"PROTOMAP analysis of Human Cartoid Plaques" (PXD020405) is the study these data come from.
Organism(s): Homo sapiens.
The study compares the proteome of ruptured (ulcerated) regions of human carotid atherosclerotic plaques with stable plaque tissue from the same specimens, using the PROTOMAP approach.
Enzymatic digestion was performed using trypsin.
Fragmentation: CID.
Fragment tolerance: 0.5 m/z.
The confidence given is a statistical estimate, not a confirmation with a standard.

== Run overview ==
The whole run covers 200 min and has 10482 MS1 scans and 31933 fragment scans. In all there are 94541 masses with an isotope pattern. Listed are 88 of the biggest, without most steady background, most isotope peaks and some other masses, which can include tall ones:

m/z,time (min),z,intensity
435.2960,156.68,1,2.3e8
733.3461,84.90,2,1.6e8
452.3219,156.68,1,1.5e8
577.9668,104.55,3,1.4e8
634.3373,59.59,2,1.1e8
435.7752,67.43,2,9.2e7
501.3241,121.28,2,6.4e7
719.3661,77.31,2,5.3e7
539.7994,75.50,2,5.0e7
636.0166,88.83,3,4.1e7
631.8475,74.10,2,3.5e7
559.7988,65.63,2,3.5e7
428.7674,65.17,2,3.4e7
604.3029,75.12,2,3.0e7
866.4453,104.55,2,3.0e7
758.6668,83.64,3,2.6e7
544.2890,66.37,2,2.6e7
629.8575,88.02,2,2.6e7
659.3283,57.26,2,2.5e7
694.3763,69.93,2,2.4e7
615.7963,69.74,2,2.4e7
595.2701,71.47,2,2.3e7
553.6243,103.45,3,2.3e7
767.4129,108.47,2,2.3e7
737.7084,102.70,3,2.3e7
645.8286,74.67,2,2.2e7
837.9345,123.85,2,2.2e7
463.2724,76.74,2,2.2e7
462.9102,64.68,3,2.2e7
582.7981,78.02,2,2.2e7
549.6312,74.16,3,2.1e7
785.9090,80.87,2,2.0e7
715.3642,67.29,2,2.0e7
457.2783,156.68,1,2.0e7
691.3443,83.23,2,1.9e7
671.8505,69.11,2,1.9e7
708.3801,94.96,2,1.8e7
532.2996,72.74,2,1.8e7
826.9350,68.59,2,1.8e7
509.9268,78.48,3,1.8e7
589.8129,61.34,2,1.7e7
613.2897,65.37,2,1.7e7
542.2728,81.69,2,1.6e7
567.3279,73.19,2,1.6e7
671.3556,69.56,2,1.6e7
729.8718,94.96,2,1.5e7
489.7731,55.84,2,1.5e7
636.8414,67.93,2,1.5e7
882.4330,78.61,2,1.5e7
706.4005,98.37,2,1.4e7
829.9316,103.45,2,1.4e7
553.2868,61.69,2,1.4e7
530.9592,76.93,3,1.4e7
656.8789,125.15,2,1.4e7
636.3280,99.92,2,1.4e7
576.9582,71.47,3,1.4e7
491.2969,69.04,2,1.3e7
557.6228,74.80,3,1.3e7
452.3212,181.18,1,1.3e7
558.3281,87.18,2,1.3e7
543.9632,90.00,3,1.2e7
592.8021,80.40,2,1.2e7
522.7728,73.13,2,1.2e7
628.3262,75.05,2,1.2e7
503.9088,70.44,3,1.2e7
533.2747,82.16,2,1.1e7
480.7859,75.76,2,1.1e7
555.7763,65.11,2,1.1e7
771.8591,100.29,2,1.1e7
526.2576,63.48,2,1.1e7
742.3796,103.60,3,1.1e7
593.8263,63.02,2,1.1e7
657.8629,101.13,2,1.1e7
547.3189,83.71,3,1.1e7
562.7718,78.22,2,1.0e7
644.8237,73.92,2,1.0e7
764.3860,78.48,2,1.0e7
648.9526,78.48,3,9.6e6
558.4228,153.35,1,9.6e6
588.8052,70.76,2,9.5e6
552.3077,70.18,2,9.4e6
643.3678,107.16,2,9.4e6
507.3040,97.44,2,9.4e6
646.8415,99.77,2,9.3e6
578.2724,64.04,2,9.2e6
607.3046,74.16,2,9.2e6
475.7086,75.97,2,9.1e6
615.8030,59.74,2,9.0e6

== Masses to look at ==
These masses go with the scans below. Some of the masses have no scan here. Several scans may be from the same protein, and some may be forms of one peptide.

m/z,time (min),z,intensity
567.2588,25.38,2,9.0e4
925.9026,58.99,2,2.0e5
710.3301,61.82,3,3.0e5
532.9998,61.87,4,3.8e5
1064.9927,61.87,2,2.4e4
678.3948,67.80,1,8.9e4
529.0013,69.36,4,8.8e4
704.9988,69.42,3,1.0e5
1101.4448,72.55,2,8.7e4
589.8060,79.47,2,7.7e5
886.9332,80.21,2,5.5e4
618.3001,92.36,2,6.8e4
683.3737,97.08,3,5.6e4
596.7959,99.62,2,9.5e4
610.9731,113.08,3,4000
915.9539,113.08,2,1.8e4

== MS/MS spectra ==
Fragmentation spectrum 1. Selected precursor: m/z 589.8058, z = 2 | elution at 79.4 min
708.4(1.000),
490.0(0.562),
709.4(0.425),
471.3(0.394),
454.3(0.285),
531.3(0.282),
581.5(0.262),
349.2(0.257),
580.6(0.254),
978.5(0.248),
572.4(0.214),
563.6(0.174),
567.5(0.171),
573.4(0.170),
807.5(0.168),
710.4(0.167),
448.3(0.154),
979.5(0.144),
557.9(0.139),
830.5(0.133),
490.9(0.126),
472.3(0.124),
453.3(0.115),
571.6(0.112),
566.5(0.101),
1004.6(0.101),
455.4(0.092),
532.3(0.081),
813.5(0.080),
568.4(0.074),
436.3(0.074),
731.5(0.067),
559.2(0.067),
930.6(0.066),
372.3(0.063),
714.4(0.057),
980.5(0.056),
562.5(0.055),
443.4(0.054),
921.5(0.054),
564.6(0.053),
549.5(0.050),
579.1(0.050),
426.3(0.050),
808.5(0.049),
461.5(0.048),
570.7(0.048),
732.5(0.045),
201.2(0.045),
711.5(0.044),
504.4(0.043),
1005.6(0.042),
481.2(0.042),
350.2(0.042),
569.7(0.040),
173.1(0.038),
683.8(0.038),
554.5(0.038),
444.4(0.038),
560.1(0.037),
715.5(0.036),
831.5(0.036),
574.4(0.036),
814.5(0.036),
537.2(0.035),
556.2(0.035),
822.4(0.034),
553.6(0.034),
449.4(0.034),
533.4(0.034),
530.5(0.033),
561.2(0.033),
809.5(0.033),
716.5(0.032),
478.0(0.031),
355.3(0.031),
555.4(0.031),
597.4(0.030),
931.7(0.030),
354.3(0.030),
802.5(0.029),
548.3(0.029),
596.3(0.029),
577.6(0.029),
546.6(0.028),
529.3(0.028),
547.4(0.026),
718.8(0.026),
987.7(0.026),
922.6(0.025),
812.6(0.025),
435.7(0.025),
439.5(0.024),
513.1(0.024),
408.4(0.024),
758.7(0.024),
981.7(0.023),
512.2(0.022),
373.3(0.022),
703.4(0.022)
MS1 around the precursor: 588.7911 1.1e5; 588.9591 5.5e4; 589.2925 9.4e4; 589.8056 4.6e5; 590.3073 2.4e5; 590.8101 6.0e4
Fragment ions:
- y2+ +C[Propionamide]R, 349.2
- y3+ +V, 448.3
- y5+ +IM[Oxidation], 708.4
- y6+ +V, 807.5
- y7+ +N, 921.5
- y8+ +G, 978.5
- y8++, 490.0
- b2+ +SL, 201.2
- b4+ +GN, 372.3
- b5+ +V, 471.3
- b7+ +IM[Oxidation], 731.5
- b8+ +V, 830.5
- b9+ +C[Propionamide], 1004.6
- b4-H2O+, 354.3
- b4-NH3+, 355.3
- b5-H2O+, 453.3
- b5-NH3+, 454.3
- b6-H2O+, 566.5
- b6-NH3+, 567.5
- b7-NH3+, 714.4
- b8-NH3+, 813.5
- a2+, 173.1
- y2+ 13C, 350.2
- b4+ 13C, 373.3
- y3+ 13C, 449.4
- b5-NH3+ 13C, 455.4
- b5+ 13C, 472.3
- b6-NH3+ 13C, 568.4
- y5+ 13C, 709.4
- y6+ 13C, 808.5
- b8-NH3+ 13C, 814.5
- b8+ 13C, 831.5
- y7+ 13C, 922.6
- y8+ 13C, 979.5
- b9+ 13C, 1005.6
Candidate: SLGNVIM[Oxidation]VC[Propionamide]R
Certainty: 90%
Source protein: Complement factor H (CFH, P08603)

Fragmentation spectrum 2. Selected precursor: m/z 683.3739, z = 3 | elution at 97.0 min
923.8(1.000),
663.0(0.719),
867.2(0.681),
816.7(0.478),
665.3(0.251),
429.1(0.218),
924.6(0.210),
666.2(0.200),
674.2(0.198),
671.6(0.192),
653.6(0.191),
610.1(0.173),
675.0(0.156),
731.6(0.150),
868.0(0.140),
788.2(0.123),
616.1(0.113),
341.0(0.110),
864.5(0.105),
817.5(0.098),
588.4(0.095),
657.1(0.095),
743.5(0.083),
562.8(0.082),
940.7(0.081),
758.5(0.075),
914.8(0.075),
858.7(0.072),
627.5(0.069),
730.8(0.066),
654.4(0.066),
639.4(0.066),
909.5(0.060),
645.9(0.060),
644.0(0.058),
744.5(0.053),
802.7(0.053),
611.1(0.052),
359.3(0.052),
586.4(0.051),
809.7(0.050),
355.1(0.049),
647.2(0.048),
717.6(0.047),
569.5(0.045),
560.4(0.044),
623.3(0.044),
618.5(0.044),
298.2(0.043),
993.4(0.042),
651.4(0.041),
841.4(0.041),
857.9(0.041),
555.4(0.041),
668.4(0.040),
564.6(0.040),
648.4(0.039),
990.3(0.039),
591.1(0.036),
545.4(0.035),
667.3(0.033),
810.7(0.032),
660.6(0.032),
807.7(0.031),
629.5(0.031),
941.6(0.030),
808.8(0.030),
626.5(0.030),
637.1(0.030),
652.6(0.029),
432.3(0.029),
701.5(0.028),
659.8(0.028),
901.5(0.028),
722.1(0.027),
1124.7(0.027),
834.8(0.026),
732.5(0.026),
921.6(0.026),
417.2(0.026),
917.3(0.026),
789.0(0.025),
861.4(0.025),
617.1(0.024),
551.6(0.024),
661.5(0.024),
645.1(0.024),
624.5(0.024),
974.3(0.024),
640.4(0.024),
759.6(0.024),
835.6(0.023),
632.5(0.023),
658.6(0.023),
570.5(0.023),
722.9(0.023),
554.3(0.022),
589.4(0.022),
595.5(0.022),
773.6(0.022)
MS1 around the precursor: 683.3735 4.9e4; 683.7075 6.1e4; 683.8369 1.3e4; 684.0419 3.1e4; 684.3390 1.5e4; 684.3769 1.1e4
Fragment ions:
- y4+, 432.3
- y6+ +GV, 588.4
- y7+ +I, 701.5
- y8+ +G, 758.5
- y9+ +Y, 921.6
- y13++, 653.6
- y14++ +R, 731.6
- y15++ +L, 788.2
- y16++ +G, 816.7
- y17++ +T, 867.2
- y18++ +L, 923.8
- y18+++, 616.1
- b4+, 417.2
- b7+ +GLR, 743.5
- b13++, 674.2
- b13-H2O++, 665.3
- y6+ 13C, 589.4
Candidate: TTLTGLRPGTEYGIGVS[Formyl]AVK
Certainty: 85%
Could also be: something unlisted - 15%
Source protein: Tenascin (TNC, P24821)

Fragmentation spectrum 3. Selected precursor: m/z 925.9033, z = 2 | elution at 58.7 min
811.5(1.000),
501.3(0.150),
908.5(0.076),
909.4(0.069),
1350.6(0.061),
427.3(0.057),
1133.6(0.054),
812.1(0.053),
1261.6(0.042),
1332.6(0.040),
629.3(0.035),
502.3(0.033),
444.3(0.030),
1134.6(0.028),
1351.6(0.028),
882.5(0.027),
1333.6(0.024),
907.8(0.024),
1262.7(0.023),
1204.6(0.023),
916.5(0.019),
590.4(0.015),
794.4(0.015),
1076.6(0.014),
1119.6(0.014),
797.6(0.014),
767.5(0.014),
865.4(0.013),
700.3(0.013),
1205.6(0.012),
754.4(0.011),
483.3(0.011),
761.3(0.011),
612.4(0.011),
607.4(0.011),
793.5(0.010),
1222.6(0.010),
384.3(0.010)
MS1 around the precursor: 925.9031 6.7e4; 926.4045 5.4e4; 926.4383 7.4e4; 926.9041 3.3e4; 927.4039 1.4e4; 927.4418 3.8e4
Fragment ions:
- y5+, 501.3
- y10+, 1133.6
- y11+ +A, 1204.6
- y12+ +G, 1261.6
- b12+, 1350.6
- y10+ 13C, 1134.6
- y12+ 13C, 1262.7
- b12+ 13C, 1351.6
Candidate: EQC[Carbamidomethyl]TAGAGC[Carbamidomethyl]C[Propionamide]LQPATGR
Certainty: 75%
Could also be: something unlisted - 25%
Source protein: Tenascin (TNC, P24821), if the peptide is right

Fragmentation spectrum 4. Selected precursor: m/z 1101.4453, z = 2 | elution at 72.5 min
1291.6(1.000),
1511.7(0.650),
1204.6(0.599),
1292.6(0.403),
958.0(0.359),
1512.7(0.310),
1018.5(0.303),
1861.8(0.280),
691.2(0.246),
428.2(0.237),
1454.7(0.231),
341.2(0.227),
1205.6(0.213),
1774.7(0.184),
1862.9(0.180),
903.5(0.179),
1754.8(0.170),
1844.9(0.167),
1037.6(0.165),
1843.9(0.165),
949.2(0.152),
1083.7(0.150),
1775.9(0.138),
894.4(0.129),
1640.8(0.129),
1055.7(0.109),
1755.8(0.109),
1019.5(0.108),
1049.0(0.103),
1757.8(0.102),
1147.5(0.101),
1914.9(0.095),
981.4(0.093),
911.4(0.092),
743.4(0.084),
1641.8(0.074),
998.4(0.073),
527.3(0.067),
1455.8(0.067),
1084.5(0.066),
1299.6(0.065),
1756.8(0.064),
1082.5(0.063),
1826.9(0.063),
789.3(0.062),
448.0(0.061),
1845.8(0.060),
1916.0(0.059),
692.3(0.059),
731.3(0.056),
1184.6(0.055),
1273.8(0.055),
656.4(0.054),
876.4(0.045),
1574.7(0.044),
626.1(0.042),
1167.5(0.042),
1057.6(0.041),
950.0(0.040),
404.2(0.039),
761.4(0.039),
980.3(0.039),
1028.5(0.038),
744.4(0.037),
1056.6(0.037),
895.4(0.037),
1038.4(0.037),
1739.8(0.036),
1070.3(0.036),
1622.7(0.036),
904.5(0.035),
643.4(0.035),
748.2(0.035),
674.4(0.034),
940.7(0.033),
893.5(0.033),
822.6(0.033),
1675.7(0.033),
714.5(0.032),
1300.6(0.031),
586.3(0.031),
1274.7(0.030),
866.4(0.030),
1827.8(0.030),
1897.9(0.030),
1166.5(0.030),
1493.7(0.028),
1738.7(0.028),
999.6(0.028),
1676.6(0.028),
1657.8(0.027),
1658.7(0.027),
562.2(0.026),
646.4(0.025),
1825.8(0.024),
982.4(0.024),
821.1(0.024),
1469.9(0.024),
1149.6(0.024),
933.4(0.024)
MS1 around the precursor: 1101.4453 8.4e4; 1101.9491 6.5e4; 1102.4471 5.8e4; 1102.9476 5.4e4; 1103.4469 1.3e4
Fragment ions:
- y3+ +PPK, 341.2
- y4+ +S, 428.2
- y5+ +V, 527.3
- y6+ +E, 656.4
- y7+ +S, 743.4
- y8+ +C[Carbamidomethyl], 903.5
- y9+ +D, 1018.5
- y10+ +E, 1147.5
- y11+ +G, 1204.6
- y12+ +S, 1291.6
- y12++, 646.4
- y13+ +Y, 1454.7
- y14+ +G, 1511.7
- y15+ +E, 1640.8
- y16+ +N, 1754.8
- y17+ +C[Carbamidomethyl], 1914.9
- y17++, 958.0
- b4+, 562.2
- b5+ +E, 691.2
- b6+ +G, 748.2
- b7+ +Y, 911.4
- b8+ +S, 998.4
- b10+ +GE, 1184.6
- b11+ +D, 1299.6
- b14+ +C[Carbamidomethyl]SE, 1675.7
- b15+ +V, 1774.7
- b16+ +S, 1861.8
- y14-H2O+, 1493.7
- y15-H2O+, 1622.7
- y17-H2O++, 949.2
- b5-NH3+, 674.4
- b6-NH3+, 731.3
- b7-H2O+, 893.5
- b7-NH3+, 894.4
- b8-H2O+, 980.3
- b8-NH3+, 981.4
- b9-H2O+, 1037.6
- b10-H2O+, 1166.5
- b10-NH3+, 1167.5
- b14-H2O+, 1657.8
- b15-NH3+, 1757.8
- b5+ 13C, 692.3
- y7+ 13C, 744.4
- b7-NH3+ 13C, 895.4
- y8+ 13C, 904.5
- b8-NH3+ 13C, 982.4
- b8+ 13C, 999.6
- y9+ 13C, 1019.5
- y11+ 13C, 1205.6
- y12+ 13C, 1292.6
- b11+ 13C, 1300.6
- y13+ 13C, 1455.8
- y14+ 13C, 1512.7
- y15+ 13C, 1641.8
- b14+ 13C, 1676.6
- y16+ 13C, 1755.8
- b15+ 13C, 1775.9
- b16+ 13C, 1862.9
- y17+ 13C, 1916.0
Candidate: C[Propionamide]IC[Carbamidomethyl]NEGYSGEDC[Carbamidomethyl]SEVSPPK
Certainty: 75%
Could also be: something unlisted - 25%
Source protein: Tenascin (TNC, P24821), if the peptide is right

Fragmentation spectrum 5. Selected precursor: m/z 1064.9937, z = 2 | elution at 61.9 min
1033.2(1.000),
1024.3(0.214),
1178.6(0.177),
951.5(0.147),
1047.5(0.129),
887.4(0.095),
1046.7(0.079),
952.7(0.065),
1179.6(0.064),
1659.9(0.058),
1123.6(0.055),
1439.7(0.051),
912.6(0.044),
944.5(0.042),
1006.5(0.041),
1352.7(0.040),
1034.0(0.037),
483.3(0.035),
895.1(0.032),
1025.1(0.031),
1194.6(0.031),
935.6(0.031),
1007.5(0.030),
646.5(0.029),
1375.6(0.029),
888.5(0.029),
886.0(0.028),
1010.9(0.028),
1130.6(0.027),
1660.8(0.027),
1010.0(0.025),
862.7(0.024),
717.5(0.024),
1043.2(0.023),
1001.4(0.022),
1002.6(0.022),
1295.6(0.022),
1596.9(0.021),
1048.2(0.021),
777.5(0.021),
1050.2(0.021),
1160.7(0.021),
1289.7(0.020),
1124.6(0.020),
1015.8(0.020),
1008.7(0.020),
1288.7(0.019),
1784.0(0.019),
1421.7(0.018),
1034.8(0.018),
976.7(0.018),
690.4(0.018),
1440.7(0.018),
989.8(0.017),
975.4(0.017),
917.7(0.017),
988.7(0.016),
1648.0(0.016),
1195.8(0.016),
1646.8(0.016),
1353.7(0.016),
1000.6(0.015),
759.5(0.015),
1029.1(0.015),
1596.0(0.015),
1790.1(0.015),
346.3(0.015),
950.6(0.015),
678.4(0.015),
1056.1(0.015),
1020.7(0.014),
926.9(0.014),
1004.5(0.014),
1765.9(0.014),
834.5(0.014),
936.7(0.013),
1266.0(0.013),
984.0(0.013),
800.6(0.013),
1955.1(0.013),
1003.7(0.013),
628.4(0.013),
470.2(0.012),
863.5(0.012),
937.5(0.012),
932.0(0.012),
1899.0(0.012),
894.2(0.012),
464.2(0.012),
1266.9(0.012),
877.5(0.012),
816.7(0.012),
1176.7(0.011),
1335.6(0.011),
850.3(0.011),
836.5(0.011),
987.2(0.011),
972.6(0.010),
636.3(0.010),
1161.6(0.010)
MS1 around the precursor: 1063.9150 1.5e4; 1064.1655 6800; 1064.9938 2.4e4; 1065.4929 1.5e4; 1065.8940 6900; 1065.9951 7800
Fragment ions:
- y4+, 483.3
- y5+ +Y, 646.5
- y6+ +A, 717.5
- y8+ +SM[Oxidation], 951.5
- y10+ +GD, 1123.6
- y11+ +A, 1194.6
- y12+ +T, 1295.6
- y13+ +G, 1352.7
- y14+ +S, 1439.7
- y16+ +GY, 1659.9
- y17++ +E, 895.1
- y18++ +V, 944.5
- b7+, 777.5
- b9+ +GT, 935.6
- b10+ +A, 1006.5
- b12+ +GD, 1178.6
- y17-H2O++, 886.0
- b11-NH3+, 1046.7
- b12-H2O+, 1160.7
- b9+ 13C, 936.7
- y8+ 13C, 952.7
- b10+ 13C, 1007.5
- y10+ 13C, 1124.6
- b12+ 13C, 1179.6
- y13+ 13C, 1353.7
- y14+ 13C, 1440.7
- y16+ 13C, 1660.8
Candidate: LKVEGYSGTAGDSM[Oxidation]AYHNGR
Certainty: 99%
Source protein: Tenascin (TNC, P24821)

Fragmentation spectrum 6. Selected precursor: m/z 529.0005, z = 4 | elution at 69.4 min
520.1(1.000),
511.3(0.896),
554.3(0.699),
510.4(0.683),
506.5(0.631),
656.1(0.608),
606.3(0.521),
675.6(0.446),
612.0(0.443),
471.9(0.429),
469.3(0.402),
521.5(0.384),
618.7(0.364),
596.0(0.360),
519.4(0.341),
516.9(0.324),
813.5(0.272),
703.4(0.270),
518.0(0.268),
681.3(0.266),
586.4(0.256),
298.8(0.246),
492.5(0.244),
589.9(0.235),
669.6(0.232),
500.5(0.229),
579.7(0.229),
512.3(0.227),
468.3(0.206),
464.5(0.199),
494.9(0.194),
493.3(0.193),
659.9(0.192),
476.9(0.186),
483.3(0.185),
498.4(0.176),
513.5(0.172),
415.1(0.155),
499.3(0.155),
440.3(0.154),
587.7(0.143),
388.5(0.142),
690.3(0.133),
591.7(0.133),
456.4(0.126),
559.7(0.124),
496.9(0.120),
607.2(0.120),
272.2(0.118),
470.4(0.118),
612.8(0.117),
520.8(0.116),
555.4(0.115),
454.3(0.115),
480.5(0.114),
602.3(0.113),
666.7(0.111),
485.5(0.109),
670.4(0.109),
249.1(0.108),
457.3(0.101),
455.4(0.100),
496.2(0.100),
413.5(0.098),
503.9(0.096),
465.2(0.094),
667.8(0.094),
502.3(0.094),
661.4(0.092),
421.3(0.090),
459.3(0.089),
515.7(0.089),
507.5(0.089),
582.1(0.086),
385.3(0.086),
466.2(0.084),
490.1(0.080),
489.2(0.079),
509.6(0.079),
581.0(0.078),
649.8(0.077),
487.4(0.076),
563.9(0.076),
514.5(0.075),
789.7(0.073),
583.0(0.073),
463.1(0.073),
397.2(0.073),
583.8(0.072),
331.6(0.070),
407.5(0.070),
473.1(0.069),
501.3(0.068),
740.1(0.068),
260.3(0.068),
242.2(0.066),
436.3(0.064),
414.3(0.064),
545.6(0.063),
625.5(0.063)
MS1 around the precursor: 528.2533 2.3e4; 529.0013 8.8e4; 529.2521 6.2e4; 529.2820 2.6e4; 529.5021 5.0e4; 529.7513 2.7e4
Fragment ions:
- y4+, 483.3
- y10++, 554.3
- b2+ +LK, 242.2
- b6+, 690.3
- b10++, 503.9
- b9++ or y8++, 468.3
- y11++ or b12++, 589.9
Candidate: LKVEGYSGTAGDSMAYHNGR
Certainty: 90%
Source protein: Tenascin (TNC, P24821)

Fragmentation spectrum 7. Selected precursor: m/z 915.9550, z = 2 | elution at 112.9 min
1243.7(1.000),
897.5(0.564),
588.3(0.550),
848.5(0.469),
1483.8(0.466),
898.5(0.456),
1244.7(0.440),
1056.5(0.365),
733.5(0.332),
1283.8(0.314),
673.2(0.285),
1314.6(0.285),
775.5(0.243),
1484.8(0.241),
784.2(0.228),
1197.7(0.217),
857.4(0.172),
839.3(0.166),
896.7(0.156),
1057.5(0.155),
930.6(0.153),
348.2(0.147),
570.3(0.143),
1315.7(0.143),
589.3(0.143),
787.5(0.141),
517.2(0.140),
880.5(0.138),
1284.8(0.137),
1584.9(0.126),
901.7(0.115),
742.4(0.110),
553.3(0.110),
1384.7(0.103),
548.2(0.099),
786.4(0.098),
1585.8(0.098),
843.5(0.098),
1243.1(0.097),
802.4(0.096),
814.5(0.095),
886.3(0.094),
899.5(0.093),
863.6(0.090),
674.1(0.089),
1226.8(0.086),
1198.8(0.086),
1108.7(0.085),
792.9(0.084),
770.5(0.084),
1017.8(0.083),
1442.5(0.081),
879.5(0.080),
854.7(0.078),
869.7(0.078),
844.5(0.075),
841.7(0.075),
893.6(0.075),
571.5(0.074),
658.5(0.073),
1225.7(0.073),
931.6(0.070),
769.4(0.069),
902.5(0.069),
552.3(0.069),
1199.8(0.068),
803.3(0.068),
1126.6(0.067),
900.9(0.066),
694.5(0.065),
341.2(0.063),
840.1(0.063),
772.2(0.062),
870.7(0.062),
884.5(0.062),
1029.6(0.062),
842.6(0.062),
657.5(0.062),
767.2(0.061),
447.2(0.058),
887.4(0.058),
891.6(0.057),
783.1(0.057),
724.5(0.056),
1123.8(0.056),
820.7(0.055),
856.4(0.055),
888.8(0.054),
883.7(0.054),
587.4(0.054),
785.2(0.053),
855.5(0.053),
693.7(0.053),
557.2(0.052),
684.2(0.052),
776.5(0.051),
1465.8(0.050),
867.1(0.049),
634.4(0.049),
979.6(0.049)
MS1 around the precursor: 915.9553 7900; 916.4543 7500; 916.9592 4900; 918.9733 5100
Fragment ions:
- y3+ +TEV, 348.2
- y4+ +V, 447.2
- y5+ +T, 548.2
- y7+ +NL, 775.5
- y11+, 1243.7
- y12+ +A, 1314.6
- b5+, 517.2
- b6+ +A, 588.3
- b8+ +PE, 814.5
- b10+ +LE, 1056.5
- b12+ +NL, 1283.8
- b13+ +T, 1384.7
- b14+ +V, 1483.8
- b15+ +T, 1584.9
- y11-H2O+, 1225.7
- b6-H2O+, 570.3
- b14-H2O+, 1465.8
- a7+, 657.5
- a8+, 786.4
- b6+ 13C, 589.3
- y7+ 13C, 776.5
- b10+ 13C, 1057.5
- y11+ 13C, 1244.7
- b12+ 13C, 1284.8
- y12+ 13C, 1315.7
- b14+ 13C, 1484.8
- b15+ 13C, 1585.8
Candidate: ASTEQAPELENLTVTEV
Certainty: 99%
Source protein: Tenascin (TNC, P24821)

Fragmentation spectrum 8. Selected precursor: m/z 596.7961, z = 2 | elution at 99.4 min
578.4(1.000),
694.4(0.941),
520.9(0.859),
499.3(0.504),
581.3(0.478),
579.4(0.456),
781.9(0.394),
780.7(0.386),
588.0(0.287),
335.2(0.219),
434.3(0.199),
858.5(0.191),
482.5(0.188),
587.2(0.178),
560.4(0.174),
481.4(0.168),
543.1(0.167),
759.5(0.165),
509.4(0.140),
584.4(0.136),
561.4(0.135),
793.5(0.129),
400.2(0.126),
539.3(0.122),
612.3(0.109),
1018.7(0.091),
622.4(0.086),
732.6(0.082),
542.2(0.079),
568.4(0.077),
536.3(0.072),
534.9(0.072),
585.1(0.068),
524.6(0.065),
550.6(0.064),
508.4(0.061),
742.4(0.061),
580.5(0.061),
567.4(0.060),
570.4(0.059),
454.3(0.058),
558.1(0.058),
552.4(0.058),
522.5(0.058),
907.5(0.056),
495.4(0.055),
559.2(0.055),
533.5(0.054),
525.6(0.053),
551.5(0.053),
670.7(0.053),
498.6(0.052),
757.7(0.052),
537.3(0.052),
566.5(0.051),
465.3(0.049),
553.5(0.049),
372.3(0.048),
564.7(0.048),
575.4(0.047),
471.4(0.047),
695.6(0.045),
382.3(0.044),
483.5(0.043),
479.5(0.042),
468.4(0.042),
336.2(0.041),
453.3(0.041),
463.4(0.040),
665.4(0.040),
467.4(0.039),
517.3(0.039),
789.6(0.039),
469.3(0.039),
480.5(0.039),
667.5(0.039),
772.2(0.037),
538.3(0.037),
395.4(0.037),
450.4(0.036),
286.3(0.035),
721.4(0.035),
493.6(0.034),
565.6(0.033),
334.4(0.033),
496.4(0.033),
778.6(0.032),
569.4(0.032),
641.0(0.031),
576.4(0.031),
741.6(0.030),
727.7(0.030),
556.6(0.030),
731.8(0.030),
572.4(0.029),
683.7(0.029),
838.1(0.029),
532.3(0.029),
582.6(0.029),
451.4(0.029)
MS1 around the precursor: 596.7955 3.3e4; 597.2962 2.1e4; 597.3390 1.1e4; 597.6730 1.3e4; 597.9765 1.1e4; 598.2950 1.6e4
Fragment ions:
- y2+ +C[Carbamidomethyl]R, 335.2
- y3+ +V, 434.3
- y4+ +M[Oxidation], 581.3
- y5+ +I, 694.4
- y6+ +V, 793.5
- y7+ +N, 907.5
- y9++ +LG, 539.3
- b3+ +[Formyl]-SLG, 286.3
- b4+ +N, 400.2
- b5+ +V, 499.3
- b6+ +I, 612.3
- b7+ +M[Oxidation], 759.5
- b8+ +V, 858.5
- b9+ +C[Carbamidomethyl], 1018.7
- b4-H2O+, 382.3
- b7-NH3+, 742.4
- a4+, 372.3
- a6+, 584.4
- precursor-H2O++, 588.0
- y5+ 13C, 695.6
Candidate: [Formyl]-SLGNVIM[Oxidation]VC[Carbamidomethyl]R
Certainty: 85%
Could also be: something unlisted - 15%
Source protein: Complement factor H (CFH, P08603)

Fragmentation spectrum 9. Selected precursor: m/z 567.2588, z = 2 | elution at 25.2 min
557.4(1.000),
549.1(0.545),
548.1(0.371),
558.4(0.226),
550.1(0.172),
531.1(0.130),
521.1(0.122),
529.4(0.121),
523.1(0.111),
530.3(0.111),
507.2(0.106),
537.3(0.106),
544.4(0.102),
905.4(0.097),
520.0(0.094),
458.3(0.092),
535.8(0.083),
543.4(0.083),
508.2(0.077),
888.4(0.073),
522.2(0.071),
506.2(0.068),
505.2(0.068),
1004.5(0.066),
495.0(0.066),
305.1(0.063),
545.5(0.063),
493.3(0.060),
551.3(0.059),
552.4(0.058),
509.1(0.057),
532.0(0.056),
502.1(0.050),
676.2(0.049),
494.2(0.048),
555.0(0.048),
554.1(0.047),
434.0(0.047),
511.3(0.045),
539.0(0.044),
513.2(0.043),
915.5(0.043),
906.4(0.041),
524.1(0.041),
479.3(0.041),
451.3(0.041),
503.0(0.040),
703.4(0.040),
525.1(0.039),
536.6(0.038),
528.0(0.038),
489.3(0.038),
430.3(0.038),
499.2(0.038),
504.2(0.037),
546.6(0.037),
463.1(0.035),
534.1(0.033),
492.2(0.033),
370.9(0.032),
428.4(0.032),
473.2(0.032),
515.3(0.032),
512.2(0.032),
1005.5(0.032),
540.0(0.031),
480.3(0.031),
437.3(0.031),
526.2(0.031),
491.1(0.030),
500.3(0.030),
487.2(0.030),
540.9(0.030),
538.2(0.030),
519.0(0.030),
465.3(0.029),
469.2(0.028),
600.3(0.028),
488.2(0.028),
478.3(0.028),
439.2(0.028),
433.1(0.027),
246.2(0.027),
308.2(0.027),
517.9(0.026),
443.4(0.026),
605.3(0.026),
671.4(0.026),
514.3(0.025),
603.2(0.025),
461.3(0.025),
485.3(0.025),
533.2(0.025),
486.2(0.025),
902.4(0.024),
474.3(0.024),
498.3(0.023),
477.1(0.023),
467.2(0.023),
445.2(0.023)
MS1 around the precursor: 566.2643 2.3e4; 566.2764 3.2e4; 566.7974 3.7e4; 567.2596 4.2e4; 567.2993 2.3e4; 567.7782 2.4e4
Fragment ions:
- y4+, 458.3
- y5+ +A, 529.4
- y6+ +A, 600.3
- y7+ +A, 671.4
- b4+, 463.1
- b6+ +AA, 605.3
- b7+ +A, 676.2
- y5-H2O+, 511.3
- b4-H2O+, 445.2
Candidate: AC[Propionamide]GC[Carbamidomethyl]AAAPDVK
Certainty: 35%
Could also be: something unlisted - 65%
Source protein: Tenascin (TNC, P24821), if the peptide is right

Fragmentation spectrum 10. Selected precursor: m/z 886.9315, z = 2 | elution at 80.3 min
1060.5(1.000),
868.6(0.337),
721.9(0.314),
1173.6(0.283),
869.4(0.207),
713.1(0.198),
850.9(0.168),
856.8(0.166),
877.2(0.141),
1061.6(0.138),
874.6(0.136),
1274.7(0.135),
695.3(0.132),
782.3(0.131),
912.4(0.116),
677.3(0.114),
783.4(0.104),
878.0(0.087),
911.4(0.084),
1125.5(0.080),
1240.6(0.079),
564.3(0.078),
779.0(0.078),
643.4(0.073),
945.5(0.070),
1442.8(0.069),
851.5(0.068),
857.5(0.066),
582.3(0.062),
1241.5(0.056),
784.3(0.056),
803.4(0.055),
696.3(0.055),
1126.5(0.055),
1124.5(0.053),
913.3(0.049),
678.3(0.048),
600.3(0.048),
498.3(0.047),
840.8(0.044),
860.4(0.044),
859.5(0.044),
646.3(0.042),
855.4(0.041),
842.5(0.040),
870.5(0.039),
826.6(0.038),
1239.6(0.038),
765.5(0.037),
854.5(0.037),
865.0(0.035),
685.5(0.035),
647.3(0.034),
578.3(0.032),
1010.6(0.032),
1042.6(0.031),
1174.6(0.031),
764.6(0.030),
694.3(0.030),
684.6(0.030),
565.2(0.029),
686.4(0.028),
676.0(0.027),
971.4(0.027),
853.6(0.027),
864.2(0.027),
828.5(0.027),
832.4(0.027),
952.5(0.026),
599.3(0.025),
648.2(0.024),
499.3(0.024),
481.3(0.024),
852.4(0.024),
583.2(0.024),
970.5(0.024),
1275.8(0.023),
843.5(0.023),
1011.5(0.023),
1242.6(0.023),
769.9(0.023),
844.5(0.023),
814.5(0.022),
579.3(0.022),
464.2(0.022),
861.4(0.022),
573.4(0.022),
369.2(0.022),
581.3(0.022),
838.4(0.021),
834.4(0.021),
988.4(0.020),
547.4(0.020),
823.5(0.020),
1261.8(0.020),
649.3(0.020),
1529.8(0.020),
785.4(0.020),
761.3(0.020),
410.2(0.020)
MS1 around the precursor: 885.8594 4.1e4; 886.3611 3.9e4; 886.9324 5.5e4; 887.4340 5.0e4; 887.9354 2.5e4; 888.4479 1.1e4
Fragment ions:
- y5+, 573.4
- y7+ +TE, 803.4
- y8+ +A, 874.6
- y9+ +A, 945.5
- y10+ +N[Deamidated], 1060.5
- y11+ +I, 1173.6
- y12+ +T, 1274.7
- y14+ +PA, 1442.8
- y14++, 721.9
- b6+, 600.3
- b8+ +IN[Deamidated], 828.5
- b10+ +AA, 970.5
- b15+, 1529.8
- y8-NH3+, 857.5
- y10-H2O+, 1042.6
- y14-H2O++, 713.1
- b4-H2O+, 410.2
- b5-H2O+, 481.3
- b6-H2O+, 582.3
- b7-H2O+, 695.3
- b10-H2O+, 952.5
- y10+ 13C, 1061.6
- y11+ 13C, 1174.6
- y12+ 13C, 1275.8
Candidate: ESNPATIN[Deamidated]AATELDTPK
Certainty: 99%
Source protein: Tenascin (TNC, P24821)

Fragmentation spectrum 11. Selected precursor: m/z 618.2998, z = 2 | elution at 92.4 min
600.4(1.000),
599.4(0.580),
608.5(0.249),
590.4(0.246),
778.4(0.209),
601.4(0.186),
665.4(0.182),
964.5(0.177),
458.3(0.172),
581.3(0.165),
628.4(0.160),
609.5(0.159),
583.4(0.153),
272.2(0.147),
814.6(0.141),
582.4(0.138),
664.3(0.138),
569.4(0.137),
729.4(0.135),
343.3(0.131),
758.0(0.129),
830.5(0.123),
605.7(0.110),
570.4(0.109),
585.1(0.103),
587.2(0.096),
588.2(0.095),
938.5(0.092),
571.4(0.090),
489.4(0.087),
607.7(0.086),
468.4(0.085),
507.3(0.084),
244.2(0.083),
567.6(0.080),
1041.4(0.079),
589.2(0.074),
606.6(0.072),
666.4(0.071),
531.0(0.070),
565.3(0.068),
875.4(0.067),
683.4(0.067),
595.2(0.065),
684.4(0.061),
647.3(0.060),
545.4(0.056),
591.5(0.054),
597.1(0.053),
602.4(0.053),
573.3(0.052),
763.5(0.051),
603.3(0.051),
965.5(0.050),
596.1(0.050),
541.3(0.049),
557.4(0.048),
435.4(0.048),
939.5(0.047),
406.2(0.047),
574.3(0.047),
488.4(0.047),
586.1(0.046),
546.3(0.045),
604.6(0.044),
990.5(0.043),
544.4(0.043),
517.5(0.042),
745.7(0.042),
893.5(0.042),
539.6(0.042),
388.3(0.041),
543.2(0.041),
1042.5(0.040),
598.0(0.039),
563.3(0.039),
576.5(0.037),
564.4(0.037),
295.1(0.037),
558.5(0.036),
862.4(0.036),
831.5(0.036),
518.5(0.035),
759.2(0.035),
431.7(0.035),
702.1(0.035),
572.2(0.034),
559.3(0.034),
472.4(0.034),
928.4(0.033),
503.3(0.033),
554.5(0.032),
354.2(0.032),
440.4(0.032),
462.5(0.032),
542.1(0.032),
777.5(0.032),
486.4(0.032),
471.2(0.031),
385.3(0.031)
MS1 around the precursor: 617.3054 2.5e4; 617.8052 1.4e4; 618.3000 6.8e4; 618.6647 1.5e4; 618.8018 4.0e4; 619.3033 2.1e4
Fragment ions:
- y2+ +PR, 272.2
- y3+ +A, 343.3
- y4+ +D, 458.3
- y5+ +L, 571.4
- y6+ +G, 628.4
- y7+ +T, 729.4
- y8+ +T, 830.5
- y9++ +F, 489.4
- b3+ +[Formyl]-ETF, 406.2
- b4+ +T, 507.3
- b6+ +TG, 665.4
- b7+ +L, 778.4
- b8+ +D, 893.5
- b9+ +A, 964.5
- b5-H2O+, 590.4
- b6-H2O+, 647.3
- b8-H2O+, 875.4
- y5+ 13C, 572.2
- b5-H2O+ 13C, 591.5
- b6+ 13C, 666.4
- y8+ 13C, 831.5
- b9+ 13C, 965.5
Candidate: [Formyl]-ETFTTGLDAPR
Certainty: 85%
Could also be: something unlisted - 15%
Source protein: Tenascin (TNC, P24821)

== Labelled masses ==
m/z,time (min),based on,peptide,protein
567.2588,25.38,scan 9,AC[Propionamide]GC[Carbamidomethyl]AAAPDVK (only a guess),"TNC, if the peptide is right"
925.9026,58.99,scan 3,EQC[Carbamidomethyl]TAGAGC[Carbamidomethyl]C[Propionamide]LQPATGR (uncertain),"TNC, if the peptide is right"
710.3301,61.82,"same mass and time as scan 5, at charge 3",LKVEGYSGTAGDSM[Oxidation]AYHNGR,TNC
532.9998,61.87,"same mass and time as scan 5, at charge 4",LKVEGYSGTAGDSM[Oxidation]AYHNGR,TNC
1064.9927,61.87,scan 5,LKVEGYSGTAGDSM[Oxidation]AYHNGR,TNC
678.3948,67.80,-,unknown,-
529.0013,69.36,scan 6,LKVEGYSGTAGDSMAYHNGR,TNC
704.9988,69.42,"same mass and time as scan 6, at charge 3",LKVEGYSGTAGDSMAYHNGR,TNC
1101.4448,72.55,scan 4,C[Propionamide]IC[Carbamidomethyl]NEGYSGEDC[Carbamidomethyl]SEVSPPK (uncertain),"TNC, if the peptide is right"
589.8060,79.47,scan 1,SLGNVIM[Oxidation]VC[Propionamide]R,CFH
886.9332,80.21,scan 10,ESNPATIN[Deamidated]AATELDTPK,TNC
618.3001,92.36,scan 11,[Formyl]-ETFTTGLDAPR,TNC
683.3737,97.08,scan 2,TTLTGLRPGTEYGIGVS[Formyl]AVK,TNC
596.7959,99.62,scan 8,[Formyl]-SLGNVIM[Oxidation]VC[Carbamidomethyl]R,CFH
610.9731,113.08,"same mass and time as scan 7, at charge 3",ASTEQAPELENLTVTEV,TNC
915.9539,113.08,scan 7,ASTEQAPELENLTVTEV,TNC

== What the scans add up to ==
- Scans 2, 5, 6, 7, 10 and 11: 5 peptides of Tenascin (TNC, P24821). These scans cover residues 887-897, 950-969, 973-989, 1069-1085 and 2101-2120 of its 2201 residues. Scans 3, 4 and 9 may belong here too.